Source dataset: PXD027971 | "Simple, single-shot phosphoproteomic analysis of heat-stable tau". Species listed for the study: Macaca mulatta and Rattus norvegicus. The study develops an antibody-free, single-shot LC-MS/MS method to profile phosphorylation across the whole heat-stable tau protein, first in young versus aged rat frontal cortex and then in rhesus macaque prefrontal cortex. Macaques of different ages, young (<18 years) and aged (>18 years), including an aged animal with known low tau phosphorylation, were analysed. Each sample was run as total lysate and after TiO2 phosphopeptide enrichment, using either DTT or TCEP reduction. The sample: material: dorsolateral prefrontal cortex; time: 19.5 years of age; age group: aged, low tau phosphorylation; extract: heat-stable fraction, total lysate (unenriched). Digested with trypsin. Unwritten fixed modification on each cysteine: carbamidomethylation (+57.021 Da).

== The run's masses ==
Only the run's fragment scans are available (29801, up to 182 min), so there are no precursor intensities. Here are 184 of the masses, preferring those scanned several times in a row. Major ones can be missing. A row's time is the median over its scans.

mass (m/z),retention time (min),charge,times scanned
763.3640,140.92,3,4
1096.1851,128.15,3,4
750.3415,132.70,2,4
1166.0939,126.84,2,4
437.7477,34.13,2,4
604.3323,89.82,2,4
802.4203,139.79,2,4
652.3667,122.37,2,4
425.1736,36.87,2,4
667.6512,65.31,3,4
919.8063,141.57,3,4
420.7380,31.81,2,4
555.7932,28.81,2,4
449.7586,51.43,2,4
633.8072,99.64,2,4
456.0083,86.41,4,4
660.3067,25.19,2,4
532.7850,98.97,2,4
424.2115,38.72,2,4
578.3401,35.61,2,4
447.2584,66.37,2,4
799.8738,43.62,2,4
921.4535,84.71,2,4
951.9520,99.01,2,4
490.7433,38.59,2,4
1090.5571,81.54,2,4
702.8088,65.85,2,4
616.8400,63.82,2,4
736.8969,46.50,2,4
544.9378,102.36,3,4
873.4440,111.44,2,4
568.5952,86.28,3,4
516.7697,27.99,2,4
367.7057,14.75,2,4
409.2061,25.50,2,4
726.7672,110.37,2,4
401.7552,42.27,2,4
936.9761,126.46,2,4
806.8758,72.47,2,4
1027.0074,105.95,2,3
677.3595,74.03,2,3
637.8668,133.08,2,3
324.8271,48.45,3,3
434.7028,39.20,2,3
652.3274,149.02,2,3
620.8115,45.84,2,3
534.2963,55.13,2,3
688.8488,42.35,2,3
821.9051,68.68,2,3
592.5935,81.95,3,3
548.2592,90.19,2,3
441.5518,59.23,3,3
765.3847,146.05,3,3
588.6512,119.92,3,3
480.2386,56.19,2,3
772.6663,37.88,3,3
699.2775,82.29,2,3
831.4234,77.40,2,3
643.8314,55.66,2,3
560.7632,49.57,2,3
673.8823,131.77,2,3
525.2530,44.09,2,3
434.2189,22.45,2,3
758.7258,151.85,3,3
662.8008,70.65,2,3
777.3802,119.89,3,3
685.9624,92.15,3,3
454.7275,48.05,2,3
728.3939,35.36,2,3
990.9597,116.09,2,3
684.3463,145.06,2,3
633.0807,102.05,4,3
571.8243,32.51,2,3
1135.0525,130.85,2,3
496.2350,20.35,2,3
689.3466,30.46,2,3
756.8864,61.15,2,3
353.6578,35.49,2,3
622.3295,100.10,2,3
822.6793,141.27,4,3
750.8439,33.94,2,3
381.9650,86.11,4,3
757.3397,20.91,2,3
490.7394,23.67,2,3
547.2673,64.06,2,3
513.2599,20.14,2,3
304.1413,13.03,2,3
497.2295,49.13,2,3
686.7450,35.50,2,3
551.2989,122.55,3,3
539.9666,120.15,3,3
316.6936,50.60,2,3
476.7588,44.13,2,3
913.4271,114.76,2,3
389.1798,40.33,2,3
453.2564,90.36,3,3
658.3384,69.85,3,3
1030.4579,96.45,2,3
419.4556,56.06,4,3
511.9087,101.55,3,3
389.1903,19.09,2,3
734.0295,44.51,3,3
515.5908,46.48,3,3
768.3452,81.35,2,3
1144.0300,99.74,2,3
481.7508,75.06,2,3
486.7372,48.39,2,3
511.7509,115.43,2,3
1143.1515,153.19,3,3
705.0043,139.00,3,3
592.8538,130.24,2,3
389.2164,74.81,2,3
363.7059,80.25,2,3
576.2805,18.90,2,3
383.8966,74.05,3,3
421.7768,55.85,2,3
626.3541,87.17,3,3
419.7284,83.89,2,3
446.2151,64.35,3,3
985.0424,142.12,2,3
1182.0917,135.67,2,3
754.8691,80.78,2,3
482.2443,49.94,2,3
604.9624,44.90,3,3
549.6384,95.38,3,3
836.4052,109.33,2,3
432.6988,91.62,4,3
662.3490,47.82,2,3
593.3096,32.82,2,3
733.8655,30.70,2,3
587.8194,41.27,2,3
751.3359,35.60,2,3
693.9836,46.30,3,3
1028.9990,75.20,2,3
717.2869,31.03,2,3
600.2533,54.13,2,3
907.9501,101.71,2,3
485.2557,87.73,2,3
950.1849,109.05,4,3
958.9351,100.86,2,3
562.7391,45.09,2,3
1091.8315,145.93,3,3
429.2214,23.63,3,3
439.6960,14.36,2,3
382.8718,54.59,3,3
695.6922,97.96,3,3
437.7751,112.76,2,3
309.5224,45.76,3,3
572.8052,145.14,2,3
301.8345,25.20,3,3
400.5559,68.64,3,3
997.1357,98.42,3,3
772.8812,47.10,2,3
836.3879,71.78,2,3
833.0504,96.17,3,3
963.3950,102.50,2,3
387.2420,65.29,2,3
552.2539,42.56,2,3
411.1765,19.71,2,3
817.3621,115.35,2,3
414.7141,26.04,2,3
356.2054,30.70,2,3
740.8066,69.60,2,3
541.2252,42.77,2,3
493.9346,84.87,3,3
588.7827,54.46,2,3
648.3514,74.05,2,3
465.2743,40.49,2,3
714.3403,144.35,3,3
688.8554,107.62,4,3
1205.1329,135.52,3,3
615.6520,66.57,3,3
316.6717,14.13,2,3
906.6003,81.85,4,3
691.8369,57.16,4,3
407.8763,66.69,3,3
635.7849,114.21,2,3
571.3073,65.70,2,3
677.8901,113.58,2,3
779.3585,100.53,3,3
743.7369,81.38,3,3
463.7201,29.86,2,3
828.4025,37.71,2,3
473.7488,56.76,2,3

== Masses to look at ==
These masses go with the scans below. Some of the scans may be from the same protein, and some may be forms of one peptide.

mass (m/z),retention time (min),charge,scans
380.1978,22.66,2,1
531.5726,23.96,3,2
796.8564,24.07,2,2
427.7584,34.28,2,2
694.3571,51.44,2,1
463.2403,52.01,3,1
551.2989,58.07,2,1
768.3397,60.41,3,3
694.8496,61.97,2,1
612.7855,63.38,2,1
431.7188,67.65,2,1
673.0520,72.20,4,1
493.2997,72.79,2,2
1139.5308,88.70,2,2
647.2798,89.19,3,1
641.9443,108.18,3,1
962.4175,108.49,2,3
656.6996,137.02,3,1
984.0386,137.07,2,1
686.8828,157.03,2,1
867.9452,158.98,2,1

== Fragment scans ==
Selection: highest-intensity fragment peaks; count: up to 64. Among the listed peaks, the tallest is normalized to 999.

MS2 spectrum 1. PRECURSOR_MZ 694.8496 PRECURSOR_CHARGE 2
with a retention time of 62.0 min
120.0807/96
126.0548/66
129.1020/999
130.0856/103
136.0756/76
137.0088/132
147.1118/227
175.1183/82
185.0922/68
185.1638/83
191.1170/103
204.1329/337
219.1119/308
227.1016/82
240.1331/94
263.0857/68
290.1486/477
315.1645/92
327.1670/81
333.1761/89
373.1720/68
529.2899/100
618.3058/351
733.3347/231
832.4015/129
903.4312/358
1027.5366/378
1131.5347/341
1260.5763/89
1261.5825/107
Fragment annotation: y1-H2O 129.1020; y1-NH3 130.0856; y1 147.1118; y2 204.1329; b2-H2O 240.1331; y3-H2O 315.1645; y3 333.1761; b3 373.1720; y6 618.3058; y7 733.3347; y8 832.4015; y9 903.4312; y11 1131.5347; y12 1260.5763; y12 13C 1261.5825
Peptide call: KEDIAVN[+0.9840]GEVEGK (prob. 0.99)
Protein: Neurofilament medium polypeptide (NEFM, F6XT64)

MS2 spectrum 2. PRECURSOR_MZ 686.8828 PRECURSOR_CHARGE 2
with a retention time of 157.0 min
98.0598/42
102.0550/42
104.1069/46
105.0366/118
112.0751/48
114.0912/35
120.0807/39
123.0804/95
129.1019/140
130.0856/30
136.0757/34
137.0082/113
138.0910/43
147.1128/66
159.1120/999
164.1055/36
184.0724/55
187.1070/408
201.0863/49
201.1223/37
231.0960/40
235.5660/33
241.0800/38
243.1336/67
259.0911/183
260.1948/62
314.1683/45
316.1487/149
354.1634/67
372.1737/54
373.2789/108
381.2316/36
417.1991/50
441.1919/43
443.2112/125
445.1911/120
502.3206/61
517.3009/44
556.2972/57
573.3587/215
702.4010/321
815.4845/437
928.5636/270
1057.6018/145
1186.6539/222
Fragment annotation: imm. E 102.0550; y1-H2O 129.1019; y1-NH3 130.0856; y1 147.1128; a2 159.1120; b2 187.1070; int. EA 201.0863; int. EE-CO 231.0960; int. EE-H2O 241.0800; int. EL 243.1336; int. EE 259.0911; y2 260.1948; int. LEA 314.1683; b3 316.1487; int. EEL-H2O 354.1634; int. EEL 372.1737; y3 373.2789; a4 417.1991; int. LEAE 443.2112; b4 445.1911; y4 502.3206; y5 573.3587; y6 702.4010; y7 815.4845; y8 928.5636; y9 1057.6018; y10 1186.6539
Peptide call: SVEELLEAELLK (prob. 0.99)
Protein: Kinectin 1 (KTN1, A0A1D5R536)

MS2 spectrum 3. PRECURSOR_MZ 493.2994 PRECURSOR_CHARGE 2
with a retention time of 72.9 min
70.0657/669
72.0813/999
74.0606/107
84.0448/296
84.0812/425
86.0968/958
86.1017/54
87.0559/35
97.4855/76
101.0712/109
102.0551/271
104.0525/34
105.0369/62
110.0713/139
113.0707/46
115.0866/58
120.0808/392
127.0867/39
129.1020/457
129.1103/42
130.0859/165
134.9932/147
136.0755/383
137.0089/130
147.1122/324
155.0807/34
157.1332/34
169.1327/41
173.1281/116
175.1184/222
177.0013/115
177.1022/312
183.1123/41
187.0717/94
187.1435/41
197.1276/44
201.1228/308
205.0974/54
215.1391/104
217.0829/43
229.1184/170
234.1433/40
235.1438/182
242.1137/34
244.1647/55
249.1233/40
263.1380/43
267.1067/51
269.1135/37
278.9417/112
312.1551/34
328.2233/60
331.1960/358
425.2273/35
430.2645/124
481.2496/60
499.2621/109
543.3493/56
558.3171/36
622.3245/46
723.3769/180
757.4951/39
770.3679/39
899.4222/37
Fragment annotation: imm. P 70.0657; imm. V 72.0813; imm. T 74.0606; imm. E-H2O 84.0448; imm. K-NH3 84.0812; imm. L/I 86.0968; imm. E 102.0551; y1-H2O 129.1020; y1-NH3 130.0859; y1 147.1122; int. VP-CO 169.1327; int. TL-CO 187.1435; int. VP 197.1276; a2 201.1228; int. TL 215.1391; b2 229.1184; y2 234.1433; b3-H2O 312.1551; int. TLI 328.2233; y3 331.1960; y4 430.2645; y5 543.3493
Peptide call: VETLIVPSK (prob. 0.99)
Protein: Kinectin 1 (KTN1, A0A1D5R536)

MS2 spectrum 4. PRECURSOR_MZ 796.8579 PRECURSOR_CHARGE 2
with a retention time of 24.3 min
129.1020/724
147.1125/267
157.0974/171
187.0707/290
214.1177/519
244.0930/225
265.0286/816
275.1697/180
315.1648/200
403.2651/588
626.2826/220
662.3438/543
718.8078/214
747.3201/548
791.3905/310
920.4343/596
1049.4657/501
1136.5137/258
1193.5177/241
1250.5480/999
Fragment annotation: a2 129.1020; y1 147.1125; b2 157.0974; int. GE 187.0707; b3 214.1177; int. GGE 244.0930; y3 275.1697; y4 403.2651; y7 662.3438; y15^2 718.8078; y16^2 747.3201; y8 791.3905; y9 920.4343; y10 1049.4657; y11 1136.5137; y12 1193.5177; y13 1250.5480
Peptide call: VGGEGGSEEEGSDKGAK (prob. 0.99)
Protein: Neurofilament medium polypeptide (NEFM, F6XT64)

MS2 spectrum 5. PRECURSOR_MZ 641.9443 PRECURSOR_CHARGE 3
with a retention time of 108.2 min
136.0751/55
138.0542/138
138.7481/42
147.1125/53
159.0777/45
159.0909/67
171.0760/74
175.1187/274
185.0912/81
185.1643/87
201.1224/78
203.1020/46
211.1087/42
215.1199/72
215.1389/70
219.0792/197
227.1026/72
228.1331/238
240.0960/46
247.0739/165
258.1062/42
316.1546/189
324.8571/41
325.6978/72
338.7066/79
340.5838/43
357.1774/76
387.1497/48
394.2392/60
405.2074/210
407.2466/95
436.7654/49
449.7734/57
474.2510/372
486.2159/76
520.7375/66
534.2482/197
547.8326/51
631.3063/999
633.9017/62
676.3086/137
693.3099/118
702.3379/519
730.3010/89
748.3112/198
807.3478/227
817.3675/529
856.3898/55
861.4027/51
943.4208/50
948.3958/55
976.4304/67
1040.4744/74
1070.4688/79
Fragment annotation: y1 175.1187; b2-NH3 211.1087; int. DM-CO 219.0792; int. PE 227.1026; b2 228.1331; int. QE-H2O 240.0960; int. DM 247.0739; int. QE 258.1062; y5^2 316.1546; b3 357.1774; int. QEE 387.1497; y3 405.2074; b4 486.2159; y4 534.2482; y5 631.3063; y6 702.3379; b6-H2O 730.3010; b6 748.3112; y7 817.3675; b7 861.4027; y8 948.3958; b8 976.4304
Peptide call: VQEEFDIDMDAPETER (prob. 0.99)
Protein: Purkinje cell protein 4 (PCP4, H9EPH8)

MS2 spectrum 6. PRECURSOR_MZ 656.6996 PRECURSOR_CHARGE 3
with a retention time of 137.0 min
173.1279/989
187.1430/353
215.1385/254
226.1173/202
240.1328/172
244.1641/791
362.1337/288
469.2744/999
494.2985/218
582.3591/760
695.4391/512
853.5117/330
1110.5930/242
Fragment annotation: a2 187.1430; b2 215.1385; int. PQ 226.1173; y2 244.1641; y4 469.2744; y5 582.3591; y6 695.4391; y8 853.5117
Peptide call: TILQGSGEGTGLSALLPQPK selected as M+1 (prob. 0.90)
Protein: Proline rich mitotic checkpoint control factor (PRCC, A0A5F7ZA46)

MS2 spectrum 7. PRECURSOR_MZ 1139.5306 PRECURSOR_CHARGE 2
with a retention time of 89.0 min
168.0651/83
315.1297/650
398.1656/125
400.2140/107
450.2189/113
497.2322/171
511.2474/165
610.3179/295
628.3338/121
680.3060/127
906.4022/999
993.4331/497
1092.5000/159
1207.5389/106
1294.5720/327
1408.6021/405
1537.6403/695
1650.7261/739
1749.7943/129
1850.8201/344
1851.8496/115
Fragment annotation: b4 315.1297; y4 450.2189; b6-H2O 511.2474; b7-H2O 610.3179; b7 628.3338; y6 680.3060; y8 906.4022; y9 993.4331; y10 1092.5000; y11 1207.5389; y12 1294.5720; y13 1408.6021; y14 1537.6403; y15 1650.7261; y16 1749.7943; y17 1850.8201
Peptide call: AAGDITVIENSDVSPETESSEK (prob. 0.99)
Protein: Kinectin 1 (KTN1, A0A1D5R536)

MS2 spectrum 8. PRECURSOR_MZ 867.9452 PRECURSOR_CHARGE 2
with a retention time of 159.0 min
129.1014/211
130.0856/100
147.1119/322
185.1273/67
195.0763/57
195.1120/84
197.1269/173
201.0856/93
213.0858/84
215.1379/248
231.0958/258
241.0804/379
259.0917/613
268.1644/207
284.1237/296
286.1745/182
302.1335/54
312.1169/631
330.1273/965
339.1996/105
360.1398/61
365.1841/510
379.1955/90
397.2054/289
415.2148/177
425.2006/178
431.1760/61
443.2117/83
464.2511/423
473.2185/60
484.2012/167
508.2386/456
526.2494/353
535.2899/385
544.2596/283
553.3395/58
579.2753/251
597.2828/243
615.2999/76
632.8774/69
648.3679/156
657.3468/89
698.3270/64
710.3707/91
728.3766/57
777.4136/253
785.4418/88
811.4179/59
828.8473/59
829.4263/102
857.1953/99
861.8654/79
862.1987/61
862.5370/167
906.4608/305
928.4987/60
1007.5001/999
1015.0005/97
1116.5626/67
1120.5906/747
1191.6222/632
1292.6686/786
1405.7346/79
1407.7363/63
Fragment annotation: y1-H2O 129.1014; y1-NH3 130.0856; y1 147.1119; int. AL 185.1273; int. LT-H2O 197.1269; int. EA 201.0856; int. LT 215.1379; a2 231.0958; b2-H2O 241.0804; b2 259.0917; int. ALT-H2O 268.1644; int. ALT 286.1745; a3 302.1335; b3-H2O 312.1169; b3 330.1273; int. TEE 360.1398; y3 365.1841; a4 415.2148; b4-H2O 425.2006; b4 443.2117; y4 464.2511; int. ITEE 473.2185; b5-H2O 526.2494; y5 535.2899; b5 544.2596; b6-H2O 597.2828; b6 615.2999; y6 648.3679; b7-H2O 710.3707; b7 728.3766; y7 777.4136; b8-H2O 811.4179; b8 829.4263; y8 906.4608; y9 1007.5001; y10 1120.5906; y11 1191.6222; y12 1292.6686
Peptide call: EEALTAITEELAVSMK (prob. 0.99)
Protein: Neurofilament medium polypeptide (NEFM, F6XT64)

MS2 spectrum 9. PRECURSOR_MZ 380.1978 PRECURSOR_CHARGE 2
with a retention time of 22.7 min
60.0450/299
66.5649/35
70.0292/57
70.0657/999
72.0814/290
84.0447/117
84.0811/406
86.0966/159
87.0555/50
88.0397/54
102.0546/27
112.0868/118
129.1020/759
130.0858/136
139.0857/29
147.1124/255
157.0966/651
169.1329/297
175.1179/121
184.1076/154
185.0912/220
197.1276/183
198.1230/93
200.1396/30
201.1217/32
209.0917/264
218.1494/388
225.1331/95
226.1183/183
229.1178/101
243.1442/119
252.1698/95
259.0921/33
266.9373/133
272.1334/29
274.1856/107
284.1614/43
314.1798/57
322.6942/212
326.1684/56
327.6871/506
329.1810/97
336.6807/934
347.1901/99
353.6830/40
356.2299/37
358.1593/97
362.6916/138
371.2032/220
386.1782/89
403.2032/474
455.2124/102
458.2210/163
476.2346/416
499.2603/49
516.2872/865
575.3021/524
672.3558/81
Fragment annotation: a1 60.0450; imm. P 70.0657; imm. V 72.0814; imm. E-H2O 84.0447; imm. K-NH3 84.0811; imm. E 102.0546; y1-H2O 129.1020; y1-NH3 130.0858; y1 147.1124; a2 157.0966; int. PV-CO 169.1329; b2 185.0912; int. PV 197.1276; y2-H2O 200.1396; y2-NH3 201.1217; y2 218.1494; int. VE 229.1178; int. EE 259.0921; b3 284.1614; int. PVE 326.1684; y3-H2O 329.1810; y6^2 336.6807; y3 347.1901; int. VEE 358.1593; int. PVEE 455.2124; y4-H2O 458.2210; y4 476.2346; y5 575.3021; y6 672.3558
Peptide call: SPVEEAK (prob. 0.99)
Protein: Neurofilament medium polypeptide (NEFM, F6XT64)

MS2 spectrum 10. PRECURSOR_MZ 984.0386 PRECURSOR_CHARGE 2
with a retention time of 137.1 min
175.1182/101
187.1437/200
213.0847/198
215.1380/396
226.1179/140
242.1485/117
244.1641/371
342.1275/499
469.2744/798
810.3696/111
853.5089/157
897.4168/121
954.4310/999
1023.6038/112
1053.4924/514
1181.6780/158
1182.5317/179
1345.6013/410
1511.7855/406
Fragment annotation: a2 187.1437; b2 215.1380; int. PQ 226.1179; int. LQ 242.1485; y2 244.1641; y4 469.2744; y8 853.5089; y10 1023.6038; y12 1181.6780; y16 1511.7855
Peptide call: TILQGSGEGTGLSALLPQPK (prob. 0.90)
Protein: Proline rich mitotic checkpoint control factor (PRCC, A0A5F7ZA46)

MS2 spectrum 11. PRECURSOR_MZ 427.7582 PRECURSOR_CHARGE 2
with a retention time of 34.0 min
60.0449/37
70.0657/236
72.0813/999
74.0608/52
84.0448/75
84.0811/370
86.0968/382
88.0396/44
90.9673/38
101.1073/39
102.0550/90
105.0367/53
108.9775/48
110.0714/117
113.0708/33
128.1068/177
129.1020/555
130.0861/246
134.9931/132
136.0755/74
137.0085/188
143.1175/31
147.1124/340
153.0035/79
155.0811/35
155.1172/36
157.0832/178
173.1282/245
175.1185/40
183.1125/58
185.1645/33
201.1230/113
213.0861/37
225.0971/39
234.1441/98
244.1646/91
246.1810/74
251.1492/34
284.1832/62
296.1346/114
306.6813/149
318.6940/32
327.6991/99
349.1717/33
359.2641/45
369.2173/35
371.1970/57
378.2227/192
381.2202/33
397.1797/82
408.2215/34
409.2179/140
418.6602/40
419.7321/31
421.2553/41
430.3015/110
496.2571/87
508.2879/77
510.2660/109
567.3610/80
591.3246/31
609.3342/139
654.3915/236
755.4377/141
Fragment annotation: imm. S 60.0449; imm. V 72.0813; imm. T 74.0608; imm. K-NH3 84.0811; imm. L/I 86.0968; imm. K 101.1073; imm. H 110.0714; y1-H2O 129.1020; y1-NH3 130.0861; y1 147.1124; a2 173.1282; b2-H2O 183.1125; b2 201.1230; int. SH 225.0971; y2 246.1810; y5^2 284.1832; int. SHA 296.1346; y6-H2O^2 318.6940; y6^2 327.6991; y3 359.2641; y7-H2O^2 369.2173; y7^2 378.2227; int. TSHA 397.1797; int. SHAI 409.2179; int. HAIV 421.2553; y4 430.3015; y5 567.3610; b6-H2O 591.3246; b6 609.3342; y6 654.3915; y7 755.4377
Peptide call: VTSHAIVK (prob. 0.99)
Protein: Neurofilament medium polypeptide (NEFM, F6XT64)

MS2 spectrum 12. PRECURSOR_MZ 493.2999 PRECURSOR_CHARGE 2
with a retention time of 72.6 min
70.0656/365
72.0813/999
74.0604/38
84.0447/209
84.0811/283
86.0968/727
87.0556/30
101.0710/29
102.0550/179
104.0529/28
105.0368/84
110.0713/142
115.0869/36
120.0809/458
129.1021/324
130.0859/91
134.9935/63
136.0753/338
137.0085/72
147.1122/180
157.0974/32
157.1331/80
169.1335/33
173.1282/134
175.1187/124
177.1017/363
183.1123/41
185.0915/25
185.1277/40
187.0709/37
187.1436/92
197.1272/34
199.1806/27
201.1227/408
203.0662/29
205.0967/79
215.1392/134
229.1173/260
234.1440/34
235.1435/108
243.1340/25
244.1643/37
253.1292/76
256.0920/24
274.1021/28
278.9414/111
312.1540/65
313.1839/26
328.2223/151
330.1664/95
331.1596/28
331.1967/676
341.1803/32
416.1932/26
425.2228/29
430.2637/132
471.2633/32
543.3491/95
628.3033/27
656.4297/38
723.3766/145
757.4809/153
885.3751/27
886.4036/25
Same precursor as scan 3 and at about the same time. The peaks in common include that scan's b2, y1, y2, y3, y4 and y5.
Fragment annotation: imm. P 70.0656; imm. V 72.0813; imm. T 74.0604; imm. E-H2O 84.0447; imm. K-NH3 84.0811; imm. L/I 86.0968; imm. E 102.0550; y1-H2O 129.1021; y1-NH3 130.0859; y1 147.1122; int. PS-CO 157.0974; int. VP-CO 169.1335; int. PS 185.0915; int. TL-CO 187.1436; int. VP 197.1272; a2 201.1227; int. TL 215.1392; b2 229.1173; y2 234.1440; b3-H2O 312.1540; y3-H2O 313.1839; int. TLI 328.2223; b3 330.1664; y3 331.1967; y4 430.2637; y5 543.3491; y6 656.4297; y7 757.4809
Peptide call: VETLIVPSK (prob. 0.99)
Protein: Kinectin 1 (KTN1, A0A1D5R536)

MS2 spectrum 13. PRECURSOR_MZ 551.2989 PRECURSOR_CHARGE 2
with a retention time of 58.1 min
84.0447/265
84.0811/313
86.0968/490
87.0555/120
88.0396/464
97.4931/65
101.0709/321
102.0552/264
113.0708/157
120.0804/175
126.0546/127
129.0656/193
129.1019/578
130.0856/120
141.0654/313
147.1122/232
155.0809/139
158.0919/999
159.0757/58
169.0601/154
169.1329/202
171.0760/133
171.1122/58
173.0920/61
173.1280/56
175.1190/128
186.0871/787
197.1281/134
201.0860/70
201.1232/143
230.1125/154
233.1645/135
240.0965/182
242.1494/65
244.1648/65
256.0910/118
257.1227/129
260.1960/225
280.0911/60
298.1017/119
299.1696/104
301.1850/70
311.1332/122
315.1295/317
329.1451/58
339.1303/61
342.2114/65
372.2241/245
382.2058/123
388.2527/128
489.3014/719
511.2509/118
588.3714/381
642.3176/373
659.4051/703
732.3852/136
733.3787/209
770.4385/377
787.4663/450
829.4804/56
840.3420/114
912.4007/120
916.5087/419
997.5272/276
Fragment annotation: imm. E-H2O 84.0447; imm. K-NH3 84.0811; imm. L/I 86.0968; a1 87.0555; imm. Q 101.0709; imm. E 102.0552; y1-H2O 129.1019; y1-NH3 130.0856; y1 147.1122; a2 158.0919; b2-NH3 169.0601; int. AV 171.1122; int. AE-CO 173.0920; int. VT-CO 173.1280; b2 186.0871; int. AE 201.0860; int. VT 201.1232; int. TQ 230.1125; int. QL 242.1494; y2 260.1960; b3-NH3 298.1017; int. QAV 299.1696; int. AEQ-H2O 311.1332; b3 315.1295; int. AEQ 329.1451; y3 388.2527; y4 489.3014; y5 588.3714; y6 659.4051; y7-NH3 770.4385; y7 787.4663; y8 916.5087
Peptide call: NAEQAVTQLK (prob. 0.99)
Protein: Kinectin 1 (KTN1, A0A1D5R536)

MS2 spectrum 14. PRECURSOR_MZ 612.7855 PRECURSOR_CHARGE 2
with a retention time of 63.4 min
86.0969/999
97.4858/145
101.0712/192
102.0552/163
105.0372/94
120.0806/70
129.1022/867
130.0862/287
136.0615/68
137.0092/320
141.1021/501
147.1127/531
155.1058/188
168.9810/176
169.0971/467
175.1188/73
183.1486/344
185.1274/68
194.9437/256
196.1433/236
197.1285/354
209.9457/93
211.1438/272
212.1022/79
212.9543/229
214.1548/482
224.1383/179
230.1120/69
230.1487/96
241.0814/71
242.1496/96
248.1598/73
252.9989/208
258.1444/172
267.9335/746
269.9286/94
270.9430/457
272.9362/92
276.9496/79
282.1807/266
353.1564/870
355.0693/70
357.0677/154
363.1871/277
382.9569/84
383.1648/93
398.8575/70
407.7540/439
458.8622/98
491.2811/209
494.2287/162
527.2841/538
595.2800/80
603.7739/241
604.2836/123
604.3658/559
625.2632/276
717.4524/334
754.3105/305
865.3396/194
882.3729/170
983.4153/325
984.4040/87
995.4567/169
Fragment annotation: imm. L/I 86.0969; a1 101.0712; imm. E 102.0552; y1-H2O 129.1022; y1-NH3 130.0862; y1 147.1127; a2 214.1548; b2-H2O 224.1383; b2 242.1496; y2-H2O 258.1444; y3 363.1871; y4 494.2287; precursor-H2O^2 603.7739; y5 625.2632; y6 754.3105; y7-NH3 865.3396; y7 882.3729; y8 983.4153
Peptide call: QLTQEMMSEK (prob. 0.99)
Protein: Kinectin 1 (KTN1, A0A1D5R536)

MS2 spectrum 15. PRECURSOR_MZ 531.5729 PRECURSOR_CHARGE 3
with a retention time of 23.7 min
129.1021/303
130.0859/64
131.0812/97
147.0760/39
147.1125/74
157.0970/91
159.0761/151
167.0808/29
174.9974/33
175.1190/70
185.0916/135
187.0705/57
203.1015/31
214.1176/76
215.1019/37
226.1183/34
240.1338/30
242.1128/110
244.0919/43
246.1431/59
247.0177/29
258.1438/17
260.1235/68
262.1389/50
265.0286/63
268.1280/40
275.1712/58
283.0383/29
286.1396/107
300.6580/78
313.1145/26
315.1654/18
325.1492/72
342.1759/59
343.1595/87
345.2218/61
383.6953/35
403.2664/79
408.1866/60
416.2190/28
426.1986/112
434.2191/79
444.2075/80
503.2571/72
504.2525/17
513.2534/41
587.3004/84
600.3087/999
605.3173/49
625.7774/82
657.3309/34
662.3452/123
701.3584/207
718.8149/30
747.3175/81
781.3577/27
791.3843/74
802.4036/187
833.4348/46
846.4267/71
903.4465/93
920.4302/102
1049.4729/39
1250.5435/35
Same neutral mass as scan 4, at another charge. The peaks in common include scan 4's y4, y7, y8, y9, y10, y13, y15^2 and y16^2.
Fragment annotation: a2 129.1021; y1-NH3 130.0859; y1 147.1125; b2 157.0970; b3 214.1176; int. GGE 244.0919; y3-NH3 258.1438; y3 275.1712; a4 315.1654; b4-H2O 325.1492; b4 343.1595; y4 403.2664; y6 605.3173; y13^2 625.7774; y7 662.3452; y15^2 718.8149; y16^2 747.3175; y8 791.3843; y9 920.4302; y10 1049.4729; y13 1250.5435
Peptide call: VGGEGGSEEEGSDKGAK (prob. 0.99)
Protein: Neurofilament medium polypeptide (NEFM, F6XT64)
Apparently also in the isolation window: SATTTPSGSPR (2+, m/z 531.26): b2 159.0761; y1 175.1190; b3 260.1235; y5 503.2571; y6 600.3087; y7 701.3584; y8 802.4036; y9 903.4465

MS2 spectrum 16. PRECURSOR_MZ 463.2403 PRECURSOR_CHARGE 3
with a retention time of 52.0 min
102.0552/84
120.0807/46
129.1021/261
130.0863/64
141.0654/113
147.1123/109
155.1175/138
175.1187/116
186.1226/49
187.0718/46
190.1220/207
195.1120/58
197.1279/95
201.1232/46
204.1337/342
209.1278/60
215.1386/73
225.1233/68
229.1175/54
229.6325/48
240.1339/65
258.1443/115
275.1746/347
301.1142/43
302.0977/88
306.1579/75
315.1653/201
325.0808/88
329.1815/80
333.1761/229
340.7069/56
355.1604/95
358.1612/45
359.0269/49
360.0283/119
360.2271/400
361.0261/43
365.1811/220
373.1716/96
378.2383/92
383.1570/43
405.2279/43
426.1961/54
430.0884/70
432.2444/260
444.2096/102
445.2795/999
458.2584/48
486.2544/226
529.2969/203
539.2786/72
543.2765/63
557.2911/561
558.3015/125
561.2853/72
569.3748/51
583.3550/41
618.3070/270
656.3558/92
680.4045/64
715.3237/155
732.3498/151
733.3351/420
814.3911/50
Compared with scan 1, the neutral mass is about 0.99 Da lighter. The peaks in common include that scan's b3, y1, y2, y3 and y6. Shifted by that mass: that scan's y7 to 732.3498.
Fragment annotation: imm. E 102.0552; y1-H2O 129.1021; y1-NH3 130.0863; y1 147.1123; y2-H2O 186.1226; y2 204.1337; b2-H2O 240.1339; b2 258.1443; int. NGE 301.1142; y3-H2O 315.1653; y3 333.1761; b3-H2O 355.1604; y7-NH3^2 358.1612; b3 373.1716; y4 432.2444; a4 458.2584; b4 486.2544; a5 529.2969; b5-H2O 539.2786; y5-H2O 543.2765; b5 557.2911; y5 561.2853; y6 618.3070; b6 656.3558; y7-NH3 715.3237; y7 732.3498; y8-NH3 814.3911
Peptide call: KEDIAVNGEVEGK (prob. 0.99)
Protein: Neurofilament medium polypeptide (NEFM, F6XT64)

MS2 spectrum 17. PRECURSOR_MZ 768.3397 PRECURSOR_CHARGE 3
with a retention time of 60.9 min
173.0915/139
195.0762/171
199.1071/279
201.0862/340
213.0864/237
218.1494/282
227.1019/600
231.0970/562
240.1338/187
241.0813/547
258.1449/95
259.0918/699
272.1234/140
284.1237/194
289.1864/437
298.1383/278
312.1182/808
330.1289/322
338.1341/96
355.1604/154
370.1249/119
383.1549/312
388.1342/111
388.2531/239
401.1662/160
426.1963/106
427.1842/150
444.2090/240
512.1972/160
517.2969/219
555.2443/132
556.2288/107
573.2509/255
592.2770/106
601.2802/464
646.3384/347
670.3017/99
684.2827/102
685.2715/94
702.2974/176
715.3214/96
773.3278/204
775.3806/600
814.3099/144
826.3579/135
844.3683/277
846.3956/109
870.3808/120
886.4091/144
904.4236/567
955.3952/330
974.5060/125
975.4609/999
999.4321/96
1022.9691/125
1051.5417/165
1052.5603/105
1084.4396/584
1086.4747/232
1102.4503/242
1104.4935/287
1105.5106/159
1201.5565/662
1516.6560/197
Fragment annotation: int. EA-CO 173.0915; int. EP-CO 199.1071; int. EA 201.0862; y2 218.1494; int. EP 227.1019; a2 231.0970; int. EK-H2O 240.1338; b2-H2O 241.0813; int. EK 258.1449; b2 259.0918; int. EAA 272.1234; y3 289.1864; int. PEA 298.1383; b3-H2O 312.1182; b3 330.1289; int. EEE-H2O 370.1249; b4-H2O 383.1549; int. EEE 388.1342; y4 388.2531; b4 401.1662; int. EPEA 427.1842; int. EEKG 444.2090; b5-H2O 512.1972; y5 517.2969; y11-H2O^2 592.2770; y11^2 601.2802; y6 646.3384; y7 775.3806; b8-H2O 826.3579; b8 844.3683; y8-H2O 886.4091; y8 904.4236; b9-H2O 955.3952; y9 975.4609; y19^2 1022.9691; b10-H2O 1084.4396; b10 1102.4503; y10 1104.4935; y11 1201.5565; y14 1516.6560
Peptide call: EEAAEEKGEEPEAEEEEVAAK (prob. 0.99)
Protein: Neurofilament medium polypeptide (NEFM, F6XT64)

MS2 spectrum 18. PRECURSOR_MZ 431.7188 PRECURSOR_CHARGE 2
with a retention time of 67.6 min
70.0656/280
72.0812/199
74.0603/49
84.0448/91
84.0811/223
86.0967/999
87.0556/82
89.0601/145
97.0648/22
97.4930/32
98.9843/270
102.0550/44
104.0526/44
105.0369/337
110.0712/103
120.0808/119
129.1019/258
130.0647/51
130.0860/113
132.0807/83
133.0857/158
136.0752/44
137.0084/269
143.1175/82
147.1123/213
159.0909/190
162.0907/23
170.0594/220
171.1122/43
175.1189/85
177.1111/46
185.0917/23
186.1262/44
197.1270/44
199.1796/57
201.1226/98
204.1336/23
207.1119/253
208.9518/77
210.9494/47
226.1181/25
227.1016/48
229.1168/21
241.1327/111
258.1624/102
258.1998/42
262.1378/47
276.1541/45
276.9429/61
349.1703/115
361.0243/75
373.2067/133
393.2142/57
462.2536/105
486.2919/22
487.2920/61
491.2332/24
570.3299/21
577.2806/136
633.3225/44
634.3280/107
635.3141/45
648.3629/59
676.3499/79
Fragment annotation: imm. V 72.0812; imm. K-NH3 84.0811; imm. L/I 86.0967; y1-H2O 129.1019; y1-NH3 130.0860; y1 147.1123; imm. W 159.0909; a2 258.1624; y2 262.1378; y3 349.1703; y4 462.2536; y5 577.2806; y6 676.3499
Peptide call: WVDISDK (prob. 0.99)
Protein: ADP-ribose pyrophosphatase, mitochondrial (NUDT9, G7MTD1)

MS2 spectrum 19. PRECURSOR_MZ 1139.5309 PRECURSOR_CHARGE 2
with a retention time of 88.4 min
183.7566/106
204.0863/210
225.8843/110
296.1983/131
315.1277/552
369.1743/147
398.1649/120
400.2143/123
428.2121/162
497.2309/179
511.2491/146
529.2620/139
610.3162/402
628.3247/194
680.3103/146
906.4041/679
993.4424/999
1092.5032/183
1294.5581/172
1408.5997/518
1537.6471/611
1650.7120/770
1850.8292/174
Same precursor as scan 7. Shared peaks include that scan's y8, y9, y10, y12, y13, y14, y15 and y17.
Fragment annotation: b4 315.1277; a5 400.2143; b5 428.2121; b6-H2O 511.2491; b6 529.2620; b7-H2O 610.3162; b7 628.3247; y6 680.3103; y8 906.4041; y9 993.4424; y10 1092.5032; y12 1294.5581; y13 1408.5997; y14 1537.6471; y15 1650.7120; y17 1850.8292
Peptide call: AAGDITVIENSDVSPETESSEK (prob. 0.99)
Protein: Kinectin 1 (KTN1, A0A1D5R536)

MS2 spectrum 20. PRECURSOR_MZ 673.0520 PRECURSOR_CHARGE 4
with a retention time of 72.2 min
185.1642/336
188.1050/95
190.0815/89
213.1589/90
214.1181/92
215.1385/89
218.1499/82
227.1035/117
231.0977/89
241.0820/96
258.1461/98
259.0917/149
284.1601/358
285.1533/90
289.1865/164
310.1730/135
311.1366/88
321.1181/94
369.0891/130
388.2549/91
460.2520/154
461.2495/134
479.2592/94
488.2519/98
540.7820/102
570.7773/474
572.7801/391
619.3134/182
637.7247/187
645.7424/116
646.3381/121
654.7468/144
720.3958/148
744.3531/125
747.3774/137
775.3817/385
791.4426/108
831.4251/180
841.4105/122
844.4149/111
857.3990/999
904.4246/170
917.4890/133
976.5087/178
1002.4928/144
Compared with scan 17, this peptide measures about 386.18 Da heavier. The peaks in common include scan 17's b2, y2, y3, y4, y6, y7 and y8.
Fragment annotation: y2 218.1499; a2 231.0977; b2-H2O 241.0820; b2 259.0917; y3 289.1865; y4 388.2549; y6 646.3381; y7 775.3817; y8 904.4246
Peptide call: EEKEEAAEEKGEEPEAEEEEVAAK (prob. 0.90)
Protein: Neurofilament medium polypeptide (NEFM, F6XT64)

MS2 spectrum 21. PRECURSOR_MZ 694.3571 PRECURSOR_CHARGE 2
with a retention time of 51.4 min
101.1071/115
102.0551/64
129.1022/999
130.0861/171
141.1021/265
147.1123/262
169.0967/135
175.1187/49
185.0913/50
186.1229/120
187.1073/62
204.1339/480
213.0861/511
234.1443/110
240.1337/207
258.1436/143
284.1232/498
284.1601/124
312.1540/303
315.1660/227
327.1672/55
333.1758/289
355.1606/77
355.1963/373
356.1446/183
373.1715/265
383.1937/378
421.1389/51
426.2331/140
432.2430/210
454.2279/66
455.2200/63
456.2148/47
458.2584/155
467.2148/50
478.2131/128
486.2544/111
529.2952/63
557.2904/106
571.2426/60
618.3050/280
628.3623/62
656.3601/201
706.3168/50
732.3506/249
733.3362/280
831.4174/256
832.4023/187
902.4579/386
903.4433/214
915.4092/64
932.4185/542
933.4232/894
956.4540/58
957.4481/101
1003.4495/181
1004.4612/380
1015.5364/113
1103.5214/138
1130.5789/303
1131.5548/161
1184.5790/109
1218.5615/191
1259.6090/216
The same neutral mass as scan 16, at another charge. Shared peaks include scan 16's b5, b6, y1, y2, y3, y4, y6 and y7.
Fragment annotation: a1 101.1071; imm. E 102.0551; y1-H2O 129.1022; y1-NH3 130.0861; y1 147.1123; y2-H2O 186.1229; y2-NH3 187.1073; y2 204.1339; b2-H2O 240.1337; b2 258.1436; y3-H2O 315.1660; y3 333.1758; b3-H2O 355.1606; b3-NH3 356.1446; b3 373.1715; y4 432.2430; a4 458.2584; b4 486.2544; a5 529.2952; b5 557.2904; y6 618.3050; a6 628.3623; b6 656.3601; y7 732.3506; y8 831.4174; y9 902.4579; y10 1015.5364; b11 1184.5790; y12 1259.6090
Peptide call: KEDIAVNGEVEGK (prob. 0.99)
Protein: Neurofilament medium polypeptide (NEFM, F6XT64)
Apparently also in the isolation window: APDVAPEEVDESK (2+, m/z 693.32): b2 169.0967; y2 234.1443; b3 284.1232; b4 383.1937; b5 454.2279; y4 478.2131; y8 932.4185; y9 1003.4495

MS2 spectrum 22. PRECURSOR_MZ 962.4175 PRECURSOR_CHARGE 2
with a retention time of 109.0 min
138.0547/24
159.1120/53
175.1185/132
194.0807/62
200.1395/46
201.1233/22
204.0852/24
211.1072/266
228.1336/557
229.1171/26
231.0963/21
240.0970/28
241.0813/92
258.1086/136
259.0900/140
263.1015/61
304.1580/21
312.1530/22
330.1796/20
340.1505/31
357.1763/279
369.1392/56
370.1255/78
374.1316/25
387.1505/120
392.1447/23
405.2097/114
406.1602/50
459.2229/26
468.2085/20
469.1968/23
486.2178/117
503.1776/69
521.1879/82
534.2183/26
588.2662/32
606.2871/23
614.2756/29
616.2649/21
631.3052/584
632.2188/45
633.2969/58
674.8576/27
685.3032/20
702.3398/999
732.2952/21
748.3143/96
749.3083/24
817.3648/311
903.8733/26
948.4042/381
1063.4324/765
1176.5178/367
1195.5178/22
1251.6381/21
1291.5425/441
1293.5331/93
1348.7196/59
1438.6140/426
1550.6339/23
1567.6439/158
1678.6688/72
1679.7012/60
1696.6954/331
Same neutral mass as scan 5, at another charge. Recurring here: that scan's b4, b6, y1, y3, y5, y6, y7 and y8.
Fragment annotation: y1 175.1185; a2 200.1395; int. DI-CO 201.1233; b2-NH3 211.1072; b2 228.1336; int. DI 229.1171; int. ET 231.0963; int. QE-H2O 240.0970; int. EE-H2O 241.0813; int. QE 258.1086; int. EE 259.0900; int. FD 263.1015; y2 304.1580; b3-NH3 340.1505; b3 357.1763; int. QEE-H2O 369.1392; int. EFD-H2O 374.1316; int. QEE 387.1505; int. EFD 392.1447; y3 405.2097; int. EEF 406.1602; b4-H2O 468.2085; b4-NH3 469.1968; b4 486.2178; int. EEFD 521.1879; int. QEEF 534.2183; y5-NH3 614.2756; b5-NH3 616.2649; y5 631.3052; y6 702.3398; b6 748.3143; y7 817.3648; y15-H2O^2 903.8733; y8 948.4042; y9 1063.4324; y10 1176.5178; y11 1291.5425; b11 1293.5331; y12 1438.6140; y13-NH3 1550.6339; y13 1567.6439; y14-H2O 1678.6688; y14 1696.6954
Peptide call: VQEEFDIDMDAPETER (prob. 0.99)
Protein: Purkinje cell protein 4 (PCP4, H9EPH8)

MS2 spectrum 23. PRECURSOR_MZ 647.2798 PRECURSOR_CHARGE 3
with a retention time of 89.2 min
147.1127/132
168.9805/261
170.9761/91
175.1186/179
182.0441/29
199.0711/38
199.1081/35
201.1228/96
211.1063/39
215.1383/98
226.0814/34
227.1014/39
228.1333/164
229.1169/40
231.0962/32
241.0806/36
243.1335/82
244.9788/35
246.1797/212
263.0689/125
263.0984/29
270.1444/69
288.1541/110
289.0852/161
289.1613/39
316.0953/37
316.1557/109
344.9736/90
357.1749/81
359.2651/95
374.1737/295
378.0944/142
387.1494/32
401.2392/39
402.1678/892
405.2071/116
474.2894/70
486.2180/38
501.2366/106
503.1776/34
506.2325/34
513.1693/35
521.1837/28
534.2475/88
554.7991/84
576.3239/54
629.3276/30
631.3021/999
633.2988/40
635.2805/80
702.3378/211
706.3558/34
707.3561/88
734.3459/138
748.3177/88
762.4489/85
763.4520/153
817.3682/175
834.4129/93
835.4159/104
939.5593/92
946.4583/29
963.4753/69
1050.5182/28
Compared with scan 22, this peptide measures about 16.00 Da heavier. Recurring here: scan 22's b3, b4, b6, y1, y3, y5, y6 and y7.
Fragment annotation: y1 175.1186; b2-NH3 211.1063; b2 228.1333; y5^2 316.1557; b3 357.1749; int. DM[+15.9949]D 378.0944; int. QEE 387.1494; y3 405.2071; b4 486.2180; int. EEFD 521.1837; y4 534.2475; y5 631.3021; y6 702.3378; b6 748.3177; y7 817.3682
Peptide call: VQEEFDIDM[+15.9949]DAPETER (prob. 0.99)
Protein: Purkinje cell protein 4 (PCP4, H9EPH8)

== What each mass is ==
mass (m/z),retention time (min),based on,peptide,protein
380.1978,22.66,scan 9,SPVEEAK,NEFM
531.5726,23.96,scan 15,VGGEGGSEEEGSDKGAK,NEFM
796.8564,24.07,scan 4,VGGEGGSEEEGSDKGAK,NEFM
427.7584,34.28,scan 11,VTSHAIVK,NEFM
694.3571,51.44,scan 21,KEDIAVNGEVEGK,NEFM
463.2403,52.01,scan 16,KEDIAVNGEVEGK,NEFM
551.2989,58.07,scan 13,NAEQAVTQLK,KTN1
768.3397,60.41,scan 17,EEAAEEKGEEPEAEEEEVAAK,NEFM
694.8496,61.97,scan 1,KEDIAVN[+0.9840]GEVEGK,NEFM
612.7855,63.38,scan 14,QLTQEMMSEK,KTN1
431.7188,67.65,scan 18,WVDISDK,NUDT9
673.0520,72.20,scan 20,EEKEEAAEEKGEEPEAEEEEVAAK,NEFM
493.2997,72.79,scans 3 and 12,VETLIVPSK,KTN1
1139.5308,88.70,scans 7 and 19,AAGDITVIENSDVSPETESSEK,KTN1
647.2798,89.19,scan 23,VQEEFDIDM[+15.9949]DAPETER,PCP4
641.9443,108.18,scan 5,VQEEFDIDMDAPETER,PCP4
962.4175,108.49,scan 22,VQEEFDIDMDAPETER,PCP4
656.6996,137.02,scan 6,TILQGSGEGTGLSALLPQPK selected as M+1,PRCC
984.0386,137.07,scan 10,TILQGSGEGTGLSALLPQPK,PRCC
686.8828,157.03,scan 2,SVEELLEAELLK,KTN1
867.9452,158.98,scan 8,EEALTAITEELAVSMK,NEFM

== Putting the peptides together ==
- Scans 1, 4, 8, 9, 11, 15, 16, 17, 20 and 21: 7 peptides of Neurofilament medium polypeptide (NEFM, F6XT64). These scans cover residues 471-510, 688-694, 780-796, 800-812 and 906-913 of its 919 residues.
- Scans 2, 3, 7, 12, 13, 14 and 19: 5 peptides of Kinectin 1 (KTN1, A0A1D5R536). These scans cover residues 181-189, 357-366, 478-487, 812-823 and 1300-1321 of its 1357 residues.